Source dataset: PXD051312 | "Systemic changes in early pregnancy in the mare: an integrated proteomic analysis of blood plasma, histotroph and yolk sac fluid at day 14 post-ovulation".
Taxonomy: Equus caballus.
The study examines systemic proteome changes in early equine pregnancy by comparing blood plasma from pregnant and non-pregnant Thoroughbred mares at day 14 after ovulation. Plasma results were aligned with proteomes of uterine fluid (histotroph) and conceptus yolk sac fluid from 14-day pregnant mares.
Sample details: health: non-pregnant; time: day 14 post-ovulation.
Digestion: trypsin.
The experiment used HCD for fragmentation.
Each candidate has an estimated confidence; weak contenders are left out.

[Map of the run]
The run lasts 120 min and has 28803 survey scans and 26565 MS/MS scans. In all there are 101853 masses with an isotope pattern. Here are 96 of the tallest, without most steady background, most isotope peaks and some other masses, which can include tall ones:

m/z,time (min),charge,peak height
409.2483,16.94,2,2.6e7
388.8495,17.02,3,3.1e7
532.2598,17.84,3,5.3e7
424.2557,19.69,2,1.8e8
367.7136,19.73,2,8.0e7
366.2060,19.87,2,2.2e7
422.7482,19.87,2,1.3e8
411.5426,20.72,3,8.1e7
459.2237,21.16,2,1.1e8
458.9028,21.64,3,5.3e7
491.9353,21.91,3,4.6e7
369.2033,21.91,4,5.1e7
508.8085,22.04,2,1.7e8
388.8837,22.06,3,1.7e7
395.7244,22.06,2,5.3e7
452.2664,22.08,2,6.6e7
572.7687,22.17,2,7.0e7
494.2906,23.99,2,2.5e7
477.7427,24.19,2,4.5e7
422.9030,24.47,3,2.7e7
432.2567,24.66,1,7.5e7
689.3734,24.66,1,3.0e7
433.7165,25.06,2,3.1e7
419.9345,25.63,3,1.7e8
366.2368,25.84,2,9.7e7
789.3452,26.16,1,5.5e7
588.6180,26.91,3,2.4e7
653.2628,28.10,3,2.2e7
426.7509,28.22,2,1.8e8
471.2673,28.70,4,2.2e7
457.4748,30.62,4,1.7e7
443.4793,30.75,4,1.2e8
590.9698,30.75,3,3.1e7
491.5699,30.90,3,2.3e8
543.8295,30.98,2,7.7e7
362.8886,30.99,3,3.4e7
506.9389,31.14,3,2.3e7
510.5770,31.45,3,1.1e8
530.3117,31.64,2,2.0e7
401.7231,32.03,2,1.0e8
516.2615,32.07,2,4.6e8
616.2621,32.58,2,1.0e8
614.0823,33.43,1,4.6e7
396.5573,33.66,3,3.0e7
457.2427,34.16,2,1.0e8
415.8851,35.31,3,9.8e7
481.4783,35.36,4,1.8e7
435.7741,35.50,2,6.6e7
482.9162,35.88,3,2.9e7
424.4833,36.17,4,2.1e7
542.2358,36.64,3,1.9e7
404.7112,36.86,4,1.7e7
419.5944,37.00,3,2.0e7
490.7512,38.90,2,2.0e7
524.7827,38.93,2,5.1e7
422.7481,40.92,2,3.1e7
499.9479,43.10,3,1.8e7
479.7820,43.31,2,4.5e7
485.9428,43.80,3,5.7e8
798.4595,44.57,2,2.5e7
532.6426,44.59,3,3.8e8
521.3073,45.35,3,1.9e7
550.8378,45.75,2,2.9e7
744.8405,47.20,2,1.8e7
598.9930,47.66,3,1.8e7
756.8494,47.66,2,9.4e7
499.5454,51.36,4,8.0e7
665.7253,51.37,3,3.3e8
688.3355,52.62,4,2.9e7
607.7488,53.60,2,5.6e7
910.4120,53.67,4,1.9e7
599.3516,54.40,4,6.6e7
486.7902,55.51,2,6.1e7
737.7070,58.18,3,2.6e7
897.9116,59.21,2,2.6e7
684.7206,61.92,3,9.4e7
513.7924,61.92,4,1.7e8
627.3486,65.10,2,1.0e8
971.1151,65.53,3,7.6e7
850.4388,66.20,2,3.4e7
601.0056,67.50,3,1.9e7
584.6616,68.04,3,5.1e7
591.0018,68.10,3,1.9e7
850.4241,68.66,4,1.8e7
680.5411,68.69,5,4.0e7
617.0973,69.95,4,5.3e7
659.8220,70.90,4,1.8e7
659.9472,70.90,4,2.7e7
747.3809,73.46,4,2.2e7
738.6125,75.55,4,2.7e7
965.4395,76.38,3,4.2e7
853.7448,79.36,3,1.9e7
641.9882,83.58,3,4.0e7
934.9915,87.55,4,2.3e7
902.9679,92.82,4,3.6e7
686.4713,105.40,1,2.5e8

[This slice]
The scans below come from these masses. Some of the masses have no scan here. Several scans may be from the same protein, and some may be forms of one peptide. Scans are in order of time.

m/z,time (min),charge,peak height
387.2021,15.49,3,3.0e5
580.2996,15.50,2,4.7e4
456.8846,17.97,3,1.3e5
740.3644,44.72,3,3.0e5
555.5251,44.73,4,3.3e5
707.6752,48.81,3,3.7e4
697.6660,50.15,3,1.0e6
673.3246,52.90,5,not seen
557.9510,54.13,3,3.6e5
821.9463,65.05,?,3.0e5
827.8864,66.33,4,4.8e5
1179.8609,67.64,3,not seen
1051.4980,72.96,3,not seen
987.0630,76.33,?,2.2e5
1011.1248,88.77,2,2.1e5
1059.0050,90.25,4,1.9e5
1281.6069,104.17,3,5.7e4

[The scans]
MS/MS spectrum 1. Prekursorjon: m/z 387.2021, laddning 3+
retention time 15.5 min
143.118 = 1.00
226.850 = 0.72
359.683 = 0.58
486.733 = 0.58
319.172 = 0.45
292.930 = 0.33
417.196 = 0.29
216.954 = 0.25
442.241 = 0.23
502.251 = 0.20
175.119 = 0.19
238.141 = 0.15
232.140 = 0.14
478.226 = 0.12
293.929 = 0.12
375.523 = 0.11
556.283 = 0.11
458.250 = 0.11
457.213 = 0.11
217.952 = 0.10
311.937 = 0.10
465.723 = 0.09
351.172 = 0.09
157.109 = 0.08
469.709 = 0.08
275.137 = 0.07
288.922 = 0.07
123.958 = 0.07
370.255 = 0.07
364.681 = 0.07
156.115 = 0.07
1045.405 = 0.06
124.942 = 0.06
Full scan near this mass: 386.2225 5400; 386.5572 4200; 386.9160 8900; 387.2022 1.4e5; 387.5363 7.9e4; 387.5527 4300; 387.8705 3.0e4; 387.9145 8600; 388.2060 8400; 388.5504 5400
Interpreted peaks: 175.119 (y1) | 232.140 (y2) | 319.172 (y3) | 238.141 (y4++) | 359.683 (y6++) | 417.196 (y7++) | 442.241 (b4) | 556.283 (b5) | 157.109 (y1-H2O) | 458.250 (y4-NH3) | 351.172 (y6-NH3++) | 486.733 (y8-NH3++) | 143.118 (a2)
Potential peptides:
1) GIRDNERSGR: 99%

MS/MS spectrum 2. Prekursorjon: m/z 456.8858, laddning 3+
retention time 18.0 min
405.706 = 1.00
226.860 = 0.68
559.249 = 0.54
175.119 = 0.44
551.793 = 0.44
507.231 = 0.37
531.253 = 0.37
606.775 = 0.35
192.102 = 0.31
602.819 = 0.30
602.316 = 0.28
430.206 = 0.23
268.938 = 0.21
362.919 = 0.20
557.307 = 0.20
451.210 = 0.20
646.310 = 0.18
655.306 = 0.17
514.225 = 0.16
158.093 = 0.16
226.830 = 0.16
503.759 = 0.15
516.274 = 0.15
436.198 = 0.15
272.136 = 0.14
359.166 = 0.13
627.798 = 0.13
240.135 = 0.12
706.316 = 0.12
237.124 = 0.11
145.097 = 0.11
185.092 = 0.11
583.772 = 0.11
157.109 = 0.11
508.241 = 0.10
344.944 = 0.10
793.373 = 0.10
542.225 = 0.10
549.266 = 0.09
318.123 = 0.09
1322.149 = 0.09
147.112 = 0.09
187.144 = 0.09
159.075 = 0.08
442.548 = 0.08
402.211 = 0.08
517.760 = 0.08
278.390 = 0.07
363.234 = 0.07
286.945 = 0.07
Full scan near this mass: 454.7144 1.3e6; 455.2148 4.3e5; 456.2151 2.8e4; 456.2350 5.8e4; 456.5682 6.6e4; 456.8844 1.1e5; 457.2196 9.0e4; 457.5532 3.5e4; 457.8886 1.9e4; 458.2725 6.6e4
Interpreted peaks: 175.119 (y1) | 436.198 (y3) | 507.231 (y4) | 405.706 (y6++) | 549.266 (y9++) | 606.775 (y10++) | 272.136 (b2) | 359.166 (b3) | 430.206 (b4) | 559.249 (b5) | 706.316 (b6) | 517.760 (b9++) | 157.109 (y1-H2O) | 158.093 (y1-NH3) | 318.123 (y2-NH3) | 646.310 (y5-NH3) | 793.373 (y6-NH3) | 542.225 (b5-NH3) | 402.211 (a4) | 531.253 (a5) | 451.210 (prec-NH3+++) | 159.075 (internal SA)
Potential peptides:
1) RDSAEFRATC[+57.0215]R: 99%

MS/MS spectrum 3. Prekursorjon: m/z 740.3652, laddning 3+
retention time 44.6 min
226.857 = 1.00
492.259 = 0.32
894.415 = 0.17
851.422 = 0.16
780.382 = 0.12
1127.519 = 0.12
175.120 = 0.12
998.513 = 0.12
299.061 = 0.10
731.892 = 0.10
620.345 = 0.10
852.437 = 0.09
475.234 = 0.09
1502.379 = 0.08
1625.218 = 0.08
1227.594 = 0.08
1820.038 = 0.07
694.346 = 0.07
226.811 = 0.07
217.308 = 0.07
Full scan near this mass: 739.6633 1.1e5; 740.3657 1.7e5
Interpreted peaks: 175.120 (y1) | 492.259 (y4) | 620.345 (y5) | 780.382 (y6) | 851.422 (y7) | 1127.519 (y9) | 894.415 (b8) | 475.234 (y4-NH3)
Potential peptides:
1) KLYSETGDVVEFAC[+57.0215]KPGYR: 90%

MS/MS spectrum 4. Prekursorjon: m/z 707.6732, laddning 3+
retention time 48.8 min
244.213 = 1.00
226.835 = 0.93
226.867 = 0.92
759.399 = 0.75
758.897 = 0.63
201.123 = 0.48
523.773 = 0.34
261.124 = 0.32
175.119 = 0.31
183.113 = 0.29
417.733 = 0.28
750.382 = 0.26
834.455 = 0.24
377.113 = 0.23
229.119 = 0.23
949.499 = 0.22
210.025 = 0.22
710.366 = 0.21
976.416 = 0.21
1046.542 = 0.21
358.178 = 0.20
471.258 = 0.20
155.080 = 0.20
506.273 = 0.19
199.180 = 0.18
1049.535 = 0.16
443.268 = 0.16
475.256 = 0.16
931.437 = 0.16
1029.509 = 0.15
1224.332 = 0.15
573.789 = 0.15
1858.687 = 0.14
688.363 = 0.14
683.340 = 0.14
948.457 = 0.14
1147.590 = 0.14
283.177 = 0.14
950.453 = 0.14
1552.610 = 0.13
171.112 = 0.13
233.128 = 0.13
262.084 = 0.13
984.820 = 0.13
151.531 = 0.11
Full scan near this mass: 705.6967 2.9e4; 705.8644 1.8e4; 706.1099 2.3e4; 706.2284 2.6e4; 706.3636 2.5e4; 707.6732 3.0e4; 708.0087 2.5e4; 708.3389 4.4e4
Interpreted peaks: 175.119 (y1) | 834.455 (y7) | 417.733 (y7++) | 949.499 (y8) | 1046.542 (y9) | 523.773 (y9++) | 710.366 (y12++) | 758.897 (y13++) | 229.119 (b2) | 1029.509 (y9-NH3) | 750.382 (y13-NH3++) | 201.123 (a2) | 358.178 (internal PPY) | 377.113 (internal TC[+57.0215]D) | 471.258 (internal PPYI) | 683.340 (internal PPYIPN[+0.9840]) | 759.399 (y13++ isotope)
Potential peptides:
1) EVTC[+57.0215]DPPYIPN[+0.9840]GVYSPRR: 90%

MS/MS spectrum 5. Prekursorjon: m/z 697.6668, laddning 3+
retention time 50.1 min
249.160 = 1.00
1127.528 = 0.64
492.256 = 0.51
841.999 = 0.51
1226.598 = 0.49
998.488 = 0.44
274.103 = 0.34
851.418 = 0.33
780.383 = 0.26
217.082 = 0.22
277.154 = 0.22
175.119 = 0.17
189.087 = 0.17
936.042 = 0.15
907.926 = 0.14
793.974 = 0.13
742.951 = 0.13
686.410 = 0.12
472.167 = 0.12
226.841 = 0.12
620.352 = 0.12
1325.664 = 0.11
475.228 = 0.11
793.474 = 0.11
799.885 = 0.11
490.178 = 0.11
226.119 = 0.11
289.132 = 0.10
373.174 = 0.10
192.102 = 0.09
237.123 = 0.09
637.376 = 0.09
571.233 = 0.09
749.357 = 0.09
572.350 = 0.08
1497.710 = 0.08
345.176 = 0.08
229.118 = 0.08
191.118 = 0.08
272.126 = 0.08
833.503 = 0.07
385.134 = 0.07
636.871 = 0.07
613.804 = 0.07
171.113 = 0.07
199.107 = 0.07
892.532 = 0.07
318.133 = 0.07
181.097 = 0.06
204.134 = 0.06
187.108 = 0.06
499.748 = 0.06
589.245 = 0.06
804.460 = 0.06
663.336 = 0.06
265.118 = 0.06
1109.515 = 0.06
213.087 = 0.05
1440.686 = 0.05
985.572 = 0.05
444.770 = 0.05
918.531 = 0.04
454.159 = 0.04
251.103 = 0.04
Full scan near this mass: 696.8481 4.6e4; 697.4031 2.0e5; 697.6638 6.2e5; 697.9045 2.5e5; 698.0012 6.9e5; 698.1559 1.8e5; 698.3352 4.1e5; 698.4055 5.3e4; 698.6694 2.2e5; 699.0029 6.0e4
Compared with scan 3, this peptide measures about 128.10 Da lighter. Shared peaks include that scan's y1, y4, y5, y6, y7 and y9.
Interpreted peaks: 175.119 (y1) | 492.256 (y4) | 620.352 (y5) | 780.383 (y6) | 851.418 (y7) | 998.488 (y8) | 499.748 (y8++) | 1127.528 (y9) | 1226.598 (y10) | 613.804 (y10++) | 1325.664 (y11) | 663.336 (y11++) | 1440.686 (y12) | 1497.710 (y13) | 749.357 (y13++) | 799.885 (y14++) | 907.926 (y16++) | 277.154 (b2) | 1109.515 (y9-H2O) | 249.160 (a2) | 189.087 (internal SE-CO) | 217.082 (internal SE) | 229.118 (internal VE) | 251.103 (internal YS) | 272.126 (internal GDV) | 274.103 (internal TGD) | 289.132 (internal C[+57.0215]K) | 373.174 (internal TGDV)
Potential peptides:
1) LYSETGDVVEFAC[+57.0215]KPGYR: 99%

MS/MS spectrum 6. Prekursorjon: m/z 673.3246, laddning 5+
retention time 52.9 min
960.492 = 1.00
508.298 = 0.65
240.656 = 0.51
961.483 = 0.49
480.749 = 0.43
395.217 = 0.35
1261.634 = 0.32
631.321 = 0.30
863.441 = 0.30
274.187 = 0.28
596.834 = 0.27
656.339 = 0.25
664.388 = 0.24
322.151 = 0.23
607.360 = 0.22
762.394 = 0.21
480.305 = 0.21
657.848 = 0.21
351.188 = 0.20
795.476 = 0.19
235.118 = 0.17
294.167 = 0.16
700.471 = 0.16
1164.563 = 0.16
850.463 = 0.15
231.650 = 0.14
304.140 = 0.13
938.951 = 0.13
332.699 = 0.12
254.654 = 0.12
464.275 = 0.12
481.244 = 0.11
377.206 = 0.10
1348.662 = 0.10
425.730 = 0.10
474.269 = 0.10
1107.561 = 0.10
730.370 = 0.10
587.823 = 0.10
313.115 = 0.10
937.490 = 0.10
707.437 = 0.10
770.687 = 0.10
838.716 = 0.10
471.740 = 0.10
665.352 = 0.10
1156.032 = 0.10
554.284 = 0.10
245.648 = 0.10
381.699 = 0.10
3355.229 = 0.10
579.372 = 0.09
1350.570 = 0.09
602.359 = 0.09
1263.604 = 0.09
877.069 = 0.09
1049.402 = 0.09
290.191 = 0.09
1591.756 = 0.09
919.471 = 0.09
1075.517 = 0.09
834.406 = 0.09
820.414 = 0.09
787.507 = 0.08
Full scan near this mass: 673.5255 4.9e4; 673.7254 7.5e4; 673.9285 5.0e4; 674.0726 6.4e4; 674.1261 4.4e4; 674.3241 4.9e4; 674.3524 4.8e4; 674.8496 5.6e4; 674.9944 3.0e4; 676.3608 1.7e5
Interpreted peaks: 274.187 (y2) | 474.269 (y4) | 602.359 (y5) | 762.394 (y6) | 381.699 (y6++) | 863.441 (y7) | 960.492 (y8) | 480.749 (y8++) | 1107.561 (y9) | 554.284 (y9++) | 1261.634 (y11) | 631.321 (y11++) | 1348.662 (y12) | 1591.756 (y14) | 294.167 (b2) | 395.217 (b3) | 508.298 (b4) | 254.654 (b4++) | 607.360 (b5) | 664.388 (b6) | 332.699 (b6++) | 850.463 (b8) | 425.730 (b8++) | 937.490 (b9) | 471.740 (y8-H2O++) | 377.206 (b3-H2O) | 245.648 (b4-H2O++) | 919.471 (b9-H2O) | 480.305 (a4) | 579.372 (a5)
Potential peptides:
1) RHTIVGADSVQC[+57.0215]YHFGWSPGFPTC[+57.0215]KAEVR: 99%

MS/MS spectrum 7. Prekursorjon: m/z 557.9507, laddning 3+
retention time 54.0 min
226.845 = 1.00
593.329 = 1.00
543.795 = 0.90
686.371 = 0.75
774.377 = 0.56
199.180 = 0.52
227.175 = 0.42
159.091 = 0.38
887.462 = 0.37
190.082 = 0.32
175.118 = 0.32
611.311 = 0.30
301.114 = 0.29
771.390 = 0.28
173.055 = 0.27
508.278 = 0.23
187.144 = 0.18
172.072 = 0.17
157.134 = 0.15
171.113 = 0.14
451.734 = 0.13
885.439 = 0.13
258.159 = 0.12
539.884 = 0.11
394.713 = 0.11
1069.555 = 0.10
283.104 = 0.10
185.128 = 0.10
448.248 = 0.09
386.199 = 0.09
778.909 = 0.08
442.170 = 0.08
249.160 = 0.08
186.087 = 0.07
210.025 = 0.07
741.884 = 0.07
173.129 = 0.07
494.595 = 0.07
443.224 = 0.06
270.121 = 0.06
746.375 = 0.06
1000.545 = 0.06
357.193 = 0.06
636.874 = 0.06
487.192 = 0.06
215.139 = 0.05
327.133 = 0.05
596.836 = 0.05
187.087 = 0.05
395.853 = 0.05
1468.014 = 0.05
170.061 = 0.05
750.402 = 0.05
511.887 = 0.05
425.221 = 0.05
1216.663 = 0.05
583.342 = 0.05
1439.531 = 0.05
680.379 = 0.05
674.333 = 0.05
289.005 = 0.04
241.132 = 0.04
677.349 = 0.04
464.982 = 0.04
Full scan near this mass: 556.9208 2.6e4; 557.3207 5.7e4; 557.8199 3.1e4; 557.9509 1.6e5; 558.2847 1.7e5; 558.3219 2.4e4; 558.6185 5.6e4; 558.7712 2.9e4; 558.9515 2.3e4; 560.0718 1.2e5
Interpreted peaks: 175.118 (y1) | 394.713 (y6++) | 451.734 (y7++) | 508.278 (y8++) | 543.795 (y9++) | 593.329 (y10++) | 686.371 (y11++) | 750.402 (y12++) | 778.909 (y13++) | 173.055 (b2) | 301.114 (b3) | 487.192 (b4) | 674.333 (y5-NH3) | 771.390 (y6-NH3) | 386.199 (y6-NH3++) | 885.439 (y7-NH3) | 443.224 (y7-NH3++) | 1069.555 (y9-NH3) | 741.884 (y12-NH3++) | 283.104 (b3-H2O) | 157.134 (internal AL-CO) | 171.113 (internal VA) | 185.128 (internal AL) | 186.087 (internal GQ) | 357.193 (internal WVA) | 159.091 (imm. W)
Potential peptides:
1) N[+0.9840]GQWVALNPSRIC[+57.0215]R: 99%

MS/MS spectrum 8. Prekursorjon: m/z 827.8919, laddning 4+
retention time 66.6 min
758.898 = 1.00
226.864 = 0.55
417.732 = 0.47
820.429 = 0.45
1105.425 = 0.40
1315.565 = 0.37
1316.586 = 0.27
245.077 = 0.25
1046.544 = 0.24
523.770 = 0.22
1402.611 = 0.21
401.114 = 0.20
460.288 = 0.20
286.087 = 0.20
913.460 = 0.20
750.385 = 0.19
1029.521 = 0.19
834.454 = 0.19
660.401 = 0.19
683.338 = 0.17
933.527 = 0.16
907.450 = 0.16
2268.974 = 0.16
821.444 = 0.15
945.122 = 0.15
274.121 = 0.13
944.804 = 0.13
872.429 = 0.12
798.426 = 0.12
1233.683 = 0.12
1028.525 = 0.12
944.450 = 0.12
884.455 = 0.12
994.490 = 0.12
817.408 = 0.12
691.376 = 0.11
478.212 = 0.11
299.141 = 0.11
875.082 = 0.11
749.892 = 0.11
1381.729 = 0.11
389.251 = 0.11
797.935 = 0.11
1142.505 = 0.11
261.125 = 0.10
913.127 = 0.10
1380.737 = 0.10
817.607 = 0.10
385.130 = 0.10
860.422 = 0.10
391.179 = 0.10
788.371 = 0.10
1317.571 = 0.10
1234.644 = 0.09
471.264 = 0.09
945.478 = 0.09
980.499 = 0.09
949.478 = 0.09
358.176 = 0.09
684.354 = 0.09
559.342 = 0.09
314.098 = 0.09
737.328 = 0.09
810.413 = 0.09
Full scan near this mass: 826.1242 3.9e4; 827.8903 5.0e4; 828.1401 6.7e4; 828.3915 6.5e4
Against scan 4, this peptide measures about 1187.54 Da heavier. The peaks in common include that scan's y7, y7++, y8, y9, y9++ and y13++.
Interpreted peaks: 834.454 (y7) | 417.732 (y7++) | 949.478 (y8) | 1046.544 (y9) | 523.770 (y9++) | 758.898 (y13++) | 944.450 (y24+++) | 391.179 (b3) | 478.212 (b4) | 872.429 (b8) | 1028.525 (y9-H2O) | 1029.521 (y9-NH3) | 749.892 (y13-H2O++) | 750.385 (y13-NH3++) | 358.176 (internal PPY) | 683.338 (internal PPYIPN[+0.9840])
Potential peptides:
1) FGWSPIPSC[+57.0215]REVTC[+57.0215]DPPYIPN[+0.9840]GVYSPRR: 90%

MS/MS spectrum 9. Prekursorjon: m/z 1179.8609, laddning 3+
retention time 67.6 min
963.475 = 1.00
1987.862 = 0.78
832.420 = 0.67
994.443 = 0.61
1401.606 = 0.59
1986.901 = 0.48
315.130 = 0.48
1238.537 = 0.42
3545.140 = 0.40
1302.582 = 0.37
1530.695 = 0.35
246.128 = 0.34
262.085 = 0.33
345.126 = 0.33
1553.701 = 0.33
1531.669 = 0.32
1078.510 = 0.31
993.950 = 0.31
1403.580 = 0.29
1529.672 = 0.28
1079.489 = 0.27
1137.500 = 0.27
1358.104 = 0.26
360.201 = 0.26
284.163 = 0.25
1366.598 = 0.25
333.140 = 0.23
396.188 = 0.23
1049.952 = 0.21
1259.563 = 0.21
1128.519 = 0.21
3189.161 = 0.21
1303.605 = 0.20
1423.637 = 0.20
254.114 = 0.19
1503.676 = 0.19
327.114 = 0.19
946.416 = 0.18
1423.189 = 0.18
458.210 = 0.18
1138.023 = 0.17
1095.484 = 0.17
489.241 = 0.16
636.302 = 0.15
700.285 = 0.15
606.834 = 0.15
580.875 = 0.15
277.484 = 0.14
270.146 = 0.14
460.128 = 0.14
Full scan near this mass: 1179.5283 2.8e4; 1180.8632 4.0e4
Interpreted peaks: 360.201 (y3) | 489.241 (y4) | 636.302 (y5) | 832.420 (y7) | 963.475 (y8) | 1078.510 (y9) | 1238.537 (y10) | 1401.606 (y11) | 1529.672 (y12) | 1986.901 (y16) | 993.950 (y16++) | 1137.500 (y19++) | 1302.582 (y22++) | 1366.598 (y23++) | 1553.701 (y26++) | 333.140 (b4) | 1049.952 (y17-NH3++) | 1128.519 (y19-H2O++) | 1358.104 (y23-NH3++) | 315.130 (b4-H2O) | 262.085 (internal TC[+57.0215]) | 327.114 (internal PSC[+57.0215]-H2O) | 345.126 (internal PSC[+57.0215]) | 458.210 (internal PSC[+57.0215]I) | 994.443 (y16++ isotope)
Potential peptides:
1) TSGSVTC[+57.0215]LQSGWSAQ[+0.9840]PSC[+57.0215]IKYC[+57.0215]DMPVFENAR: 80%
2) something else: 20%

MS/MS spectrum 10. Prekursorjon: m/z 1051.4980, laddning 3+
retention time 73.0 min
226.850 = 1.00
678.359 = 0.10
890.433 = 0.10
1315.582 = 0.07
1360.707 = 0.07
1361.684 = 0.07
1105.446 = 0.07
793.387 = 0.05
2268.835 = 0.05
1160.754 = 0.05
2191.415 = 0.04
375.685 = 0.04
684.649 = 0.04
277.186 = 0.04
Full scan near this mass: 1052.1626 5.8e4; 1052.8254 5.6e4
Interpreted peaks: 678.359 (y6) | 793.387 (y7) | 890.433 (y8) | 1360.707 (y12)
Potential peptides:
1) FGWSPIPSC[+57.0215]REVTC[+57.0215]DPPYIPN[+0.9840]GVYSPR: 60%
2) something else: 40%

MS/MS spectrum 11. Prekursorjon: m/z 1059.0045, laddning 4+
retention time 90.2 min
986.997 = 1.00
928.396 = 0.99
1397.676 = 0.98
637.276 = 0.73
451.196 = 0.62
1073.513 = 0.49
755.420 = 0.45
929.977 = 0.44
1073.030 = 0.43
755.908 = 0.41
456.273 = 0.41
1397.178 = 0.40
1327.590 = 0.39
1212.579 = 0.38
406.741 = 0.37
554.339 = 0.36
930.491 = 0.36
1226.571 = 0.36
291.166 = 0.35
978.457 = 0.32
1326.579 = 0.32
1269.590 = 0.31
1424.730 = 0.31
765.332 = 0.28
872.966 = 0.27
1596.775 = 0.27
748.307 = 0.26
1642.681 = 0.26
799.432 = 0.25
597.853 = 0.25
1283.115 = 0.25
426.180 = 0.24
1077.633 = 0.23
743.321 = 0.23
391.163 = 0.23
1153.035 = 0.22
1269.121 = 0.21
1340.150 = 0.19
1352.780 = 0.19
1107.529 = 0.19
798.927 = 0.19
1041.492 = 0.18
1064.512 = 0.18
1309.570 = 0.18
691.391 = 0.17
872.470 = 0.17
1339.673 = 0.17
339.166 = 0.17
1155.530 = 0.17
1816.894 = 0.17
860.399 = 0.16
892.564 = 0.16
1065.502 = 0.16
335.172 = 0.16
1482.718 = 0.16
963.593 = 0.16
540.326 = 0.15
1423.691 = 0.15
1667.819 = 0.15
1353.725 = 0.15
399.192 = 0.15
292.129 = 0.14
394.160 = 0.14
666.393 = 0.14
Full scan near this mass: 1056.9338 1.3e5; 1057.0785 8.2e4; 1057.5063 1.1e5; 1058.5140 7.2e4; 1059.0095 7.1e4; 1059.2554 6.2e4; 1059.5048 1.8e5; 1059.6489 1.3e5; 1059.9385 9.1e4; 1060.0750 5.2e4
Interpreted peaks: 291.166 (y3) | 451.196 (y4) | 637.276 (y5) | 765.332 (y6) | 928.396 (y7) | 1041.492 (y8) | 1155.530 (y9) | 1269.590 (y10) | 1326.579 (y11) | 406.741 (b7++) | 456.273 (b8++) | 554.339 (b10++) | 597.853 (b11++) | 755.420 (b13++) | 798.927 (b14++) | 872.470 (b15++) | 929.977 (b16++) | 986.997 (b17++) | 1073.030 (b19++) | 1153.035 (b20++) | 1226.571 (b21++) | 1283.115 (b22++) | 1339.673 (b23++) | 1397.178 (b24++) | 1064.512 (b28+++) | 748.307 (y6-NH3) | 1309.570 (y11-NH3) | 666.393 (b6-NH3) | 292.129 (internal YQ) | 799.432 (b14++ isotope) | 872.966 (b15++ isotope) | 1327.590 (y11 isotope) | 1397.676 (b24++ isotope)
Potential peptides:
1) RVVRATEVPVSWESFN[+0.9840]NGDC[+57.0215]FILDLGNNIYQWC[+57.0215]GSK picked at isotope +1: 60%
2) RVVRATEVPVSWESFNN[+0.9840]GDC[+57.0215]FILDLGNNIYQWC[+57.0215]GSK picked at isotope +1: 30%

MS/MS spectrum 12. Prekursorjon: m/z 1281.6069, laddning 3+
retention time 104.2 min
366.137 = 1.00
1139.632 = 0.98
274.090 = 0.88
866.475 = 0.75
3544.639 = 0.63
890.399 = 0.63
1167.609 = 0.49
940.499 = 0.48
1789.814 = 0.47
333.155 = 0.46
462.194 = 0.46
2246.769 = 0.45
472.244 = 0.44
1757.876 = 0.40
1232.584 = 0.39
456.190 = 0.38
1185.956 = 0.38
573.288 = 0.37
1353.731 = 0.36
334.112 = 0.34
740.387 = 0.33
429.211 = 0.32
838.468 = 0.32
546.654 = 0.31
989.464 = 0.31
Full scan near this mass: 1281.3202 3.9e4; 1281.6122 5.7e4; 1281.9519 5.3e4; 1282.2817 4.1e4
Interpreted peaks: 1139.632 (y11) | 1353.731 (y13) | 333.155 (b3) | 462.194 (b4) | 890.399 (b8) | 989.464 (b9) | 1232.584 (b11) | 429.211 (internal PPSF)
Potential peptides:
1) QGFEPPSFVGWFLGWDDSYWSVDPLDRALAELAA picked at isotope +1: 60%
2) something else: 40%

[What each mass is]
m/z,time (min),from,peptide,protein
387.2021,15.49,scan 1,GIRDNERSGR,GSN
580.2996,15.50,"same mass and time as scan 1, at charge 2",GIRDNERSGR,GSN
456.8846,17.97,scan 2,RDSAEFRATC[+57.0215]R,CFH
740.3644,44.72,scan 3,KLYSETGDVVEFAC[+57.0215]KPGYR,CFH
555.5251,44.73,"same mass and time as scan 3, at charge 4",KLYSETGDVVEFAC[+57.0215]KPGYR,CFH
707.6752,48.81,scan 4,EVTC[+57.0215]DPPYIPN[+0.9840]GVYSPRR,CFH
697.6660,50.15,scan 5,LYSETGDVVEFAC[+57.0215]KPGYR,CFH
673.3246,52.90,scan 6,RHTIVGADSVQC[+57.0215]YHFGWSPGFPTC[+57.0215]KAEVR,CFH
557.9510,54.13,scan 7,N[+0.9840]GQWVALNPSRIC[+57.0215]R,CFH
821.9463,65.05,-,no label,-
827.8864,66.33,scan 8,FGWSPIPSC[+57.0215]REVTC[+57.0215]DPPYIPN[+0.9840]GVYSPRR,CFH
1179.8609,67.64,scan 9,TSGSVTC[+57.0215]LQSGWSAQ[+0.9840]PSC[+57.0215]IKYC[+57.0215]DMPVFENAR (uncertain),"CFH, if the peptide is right"
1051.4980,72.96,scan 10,FGWSPIPSC[+57.0215]REVTC[+57.0215]DPPYIPN[+0.9840]GVYSPR (uncertain),"CFH, if the peptide is right"
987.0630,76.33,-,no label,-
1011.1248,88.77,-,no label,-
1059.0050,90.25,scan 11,RVVRATEVPVSWESFN[+0.9840]NGDC[+57.0215]FILDLGNNIYQWC[+57.0215]GSK picked at isotope +1 (uncertain),GSN
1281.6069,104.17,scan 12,QGFEPPSFVGWFLGWDDSYWSVDPLDRALAELAA picked at isotope +1 (uncertain),"GSN, if the peptide is right"

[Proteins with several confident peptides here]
- Scans 1 and 11: 2 peptides of Gelsolin (GSN, Q28372). These scans cover residues 145-180 and 195-204 of its 731 residues. Scan 12 may belong here too.
- Scans 2, 3, 4, 5, 6, 7 and 8: 7 peptides of Complement factor H (CFH, F7E3H8). These scans cover residues 76-89, 262-289, 608-636, 1143-1161 and 1164-1174 of its 1192 residues. Scans 9 and 10 may belong here too.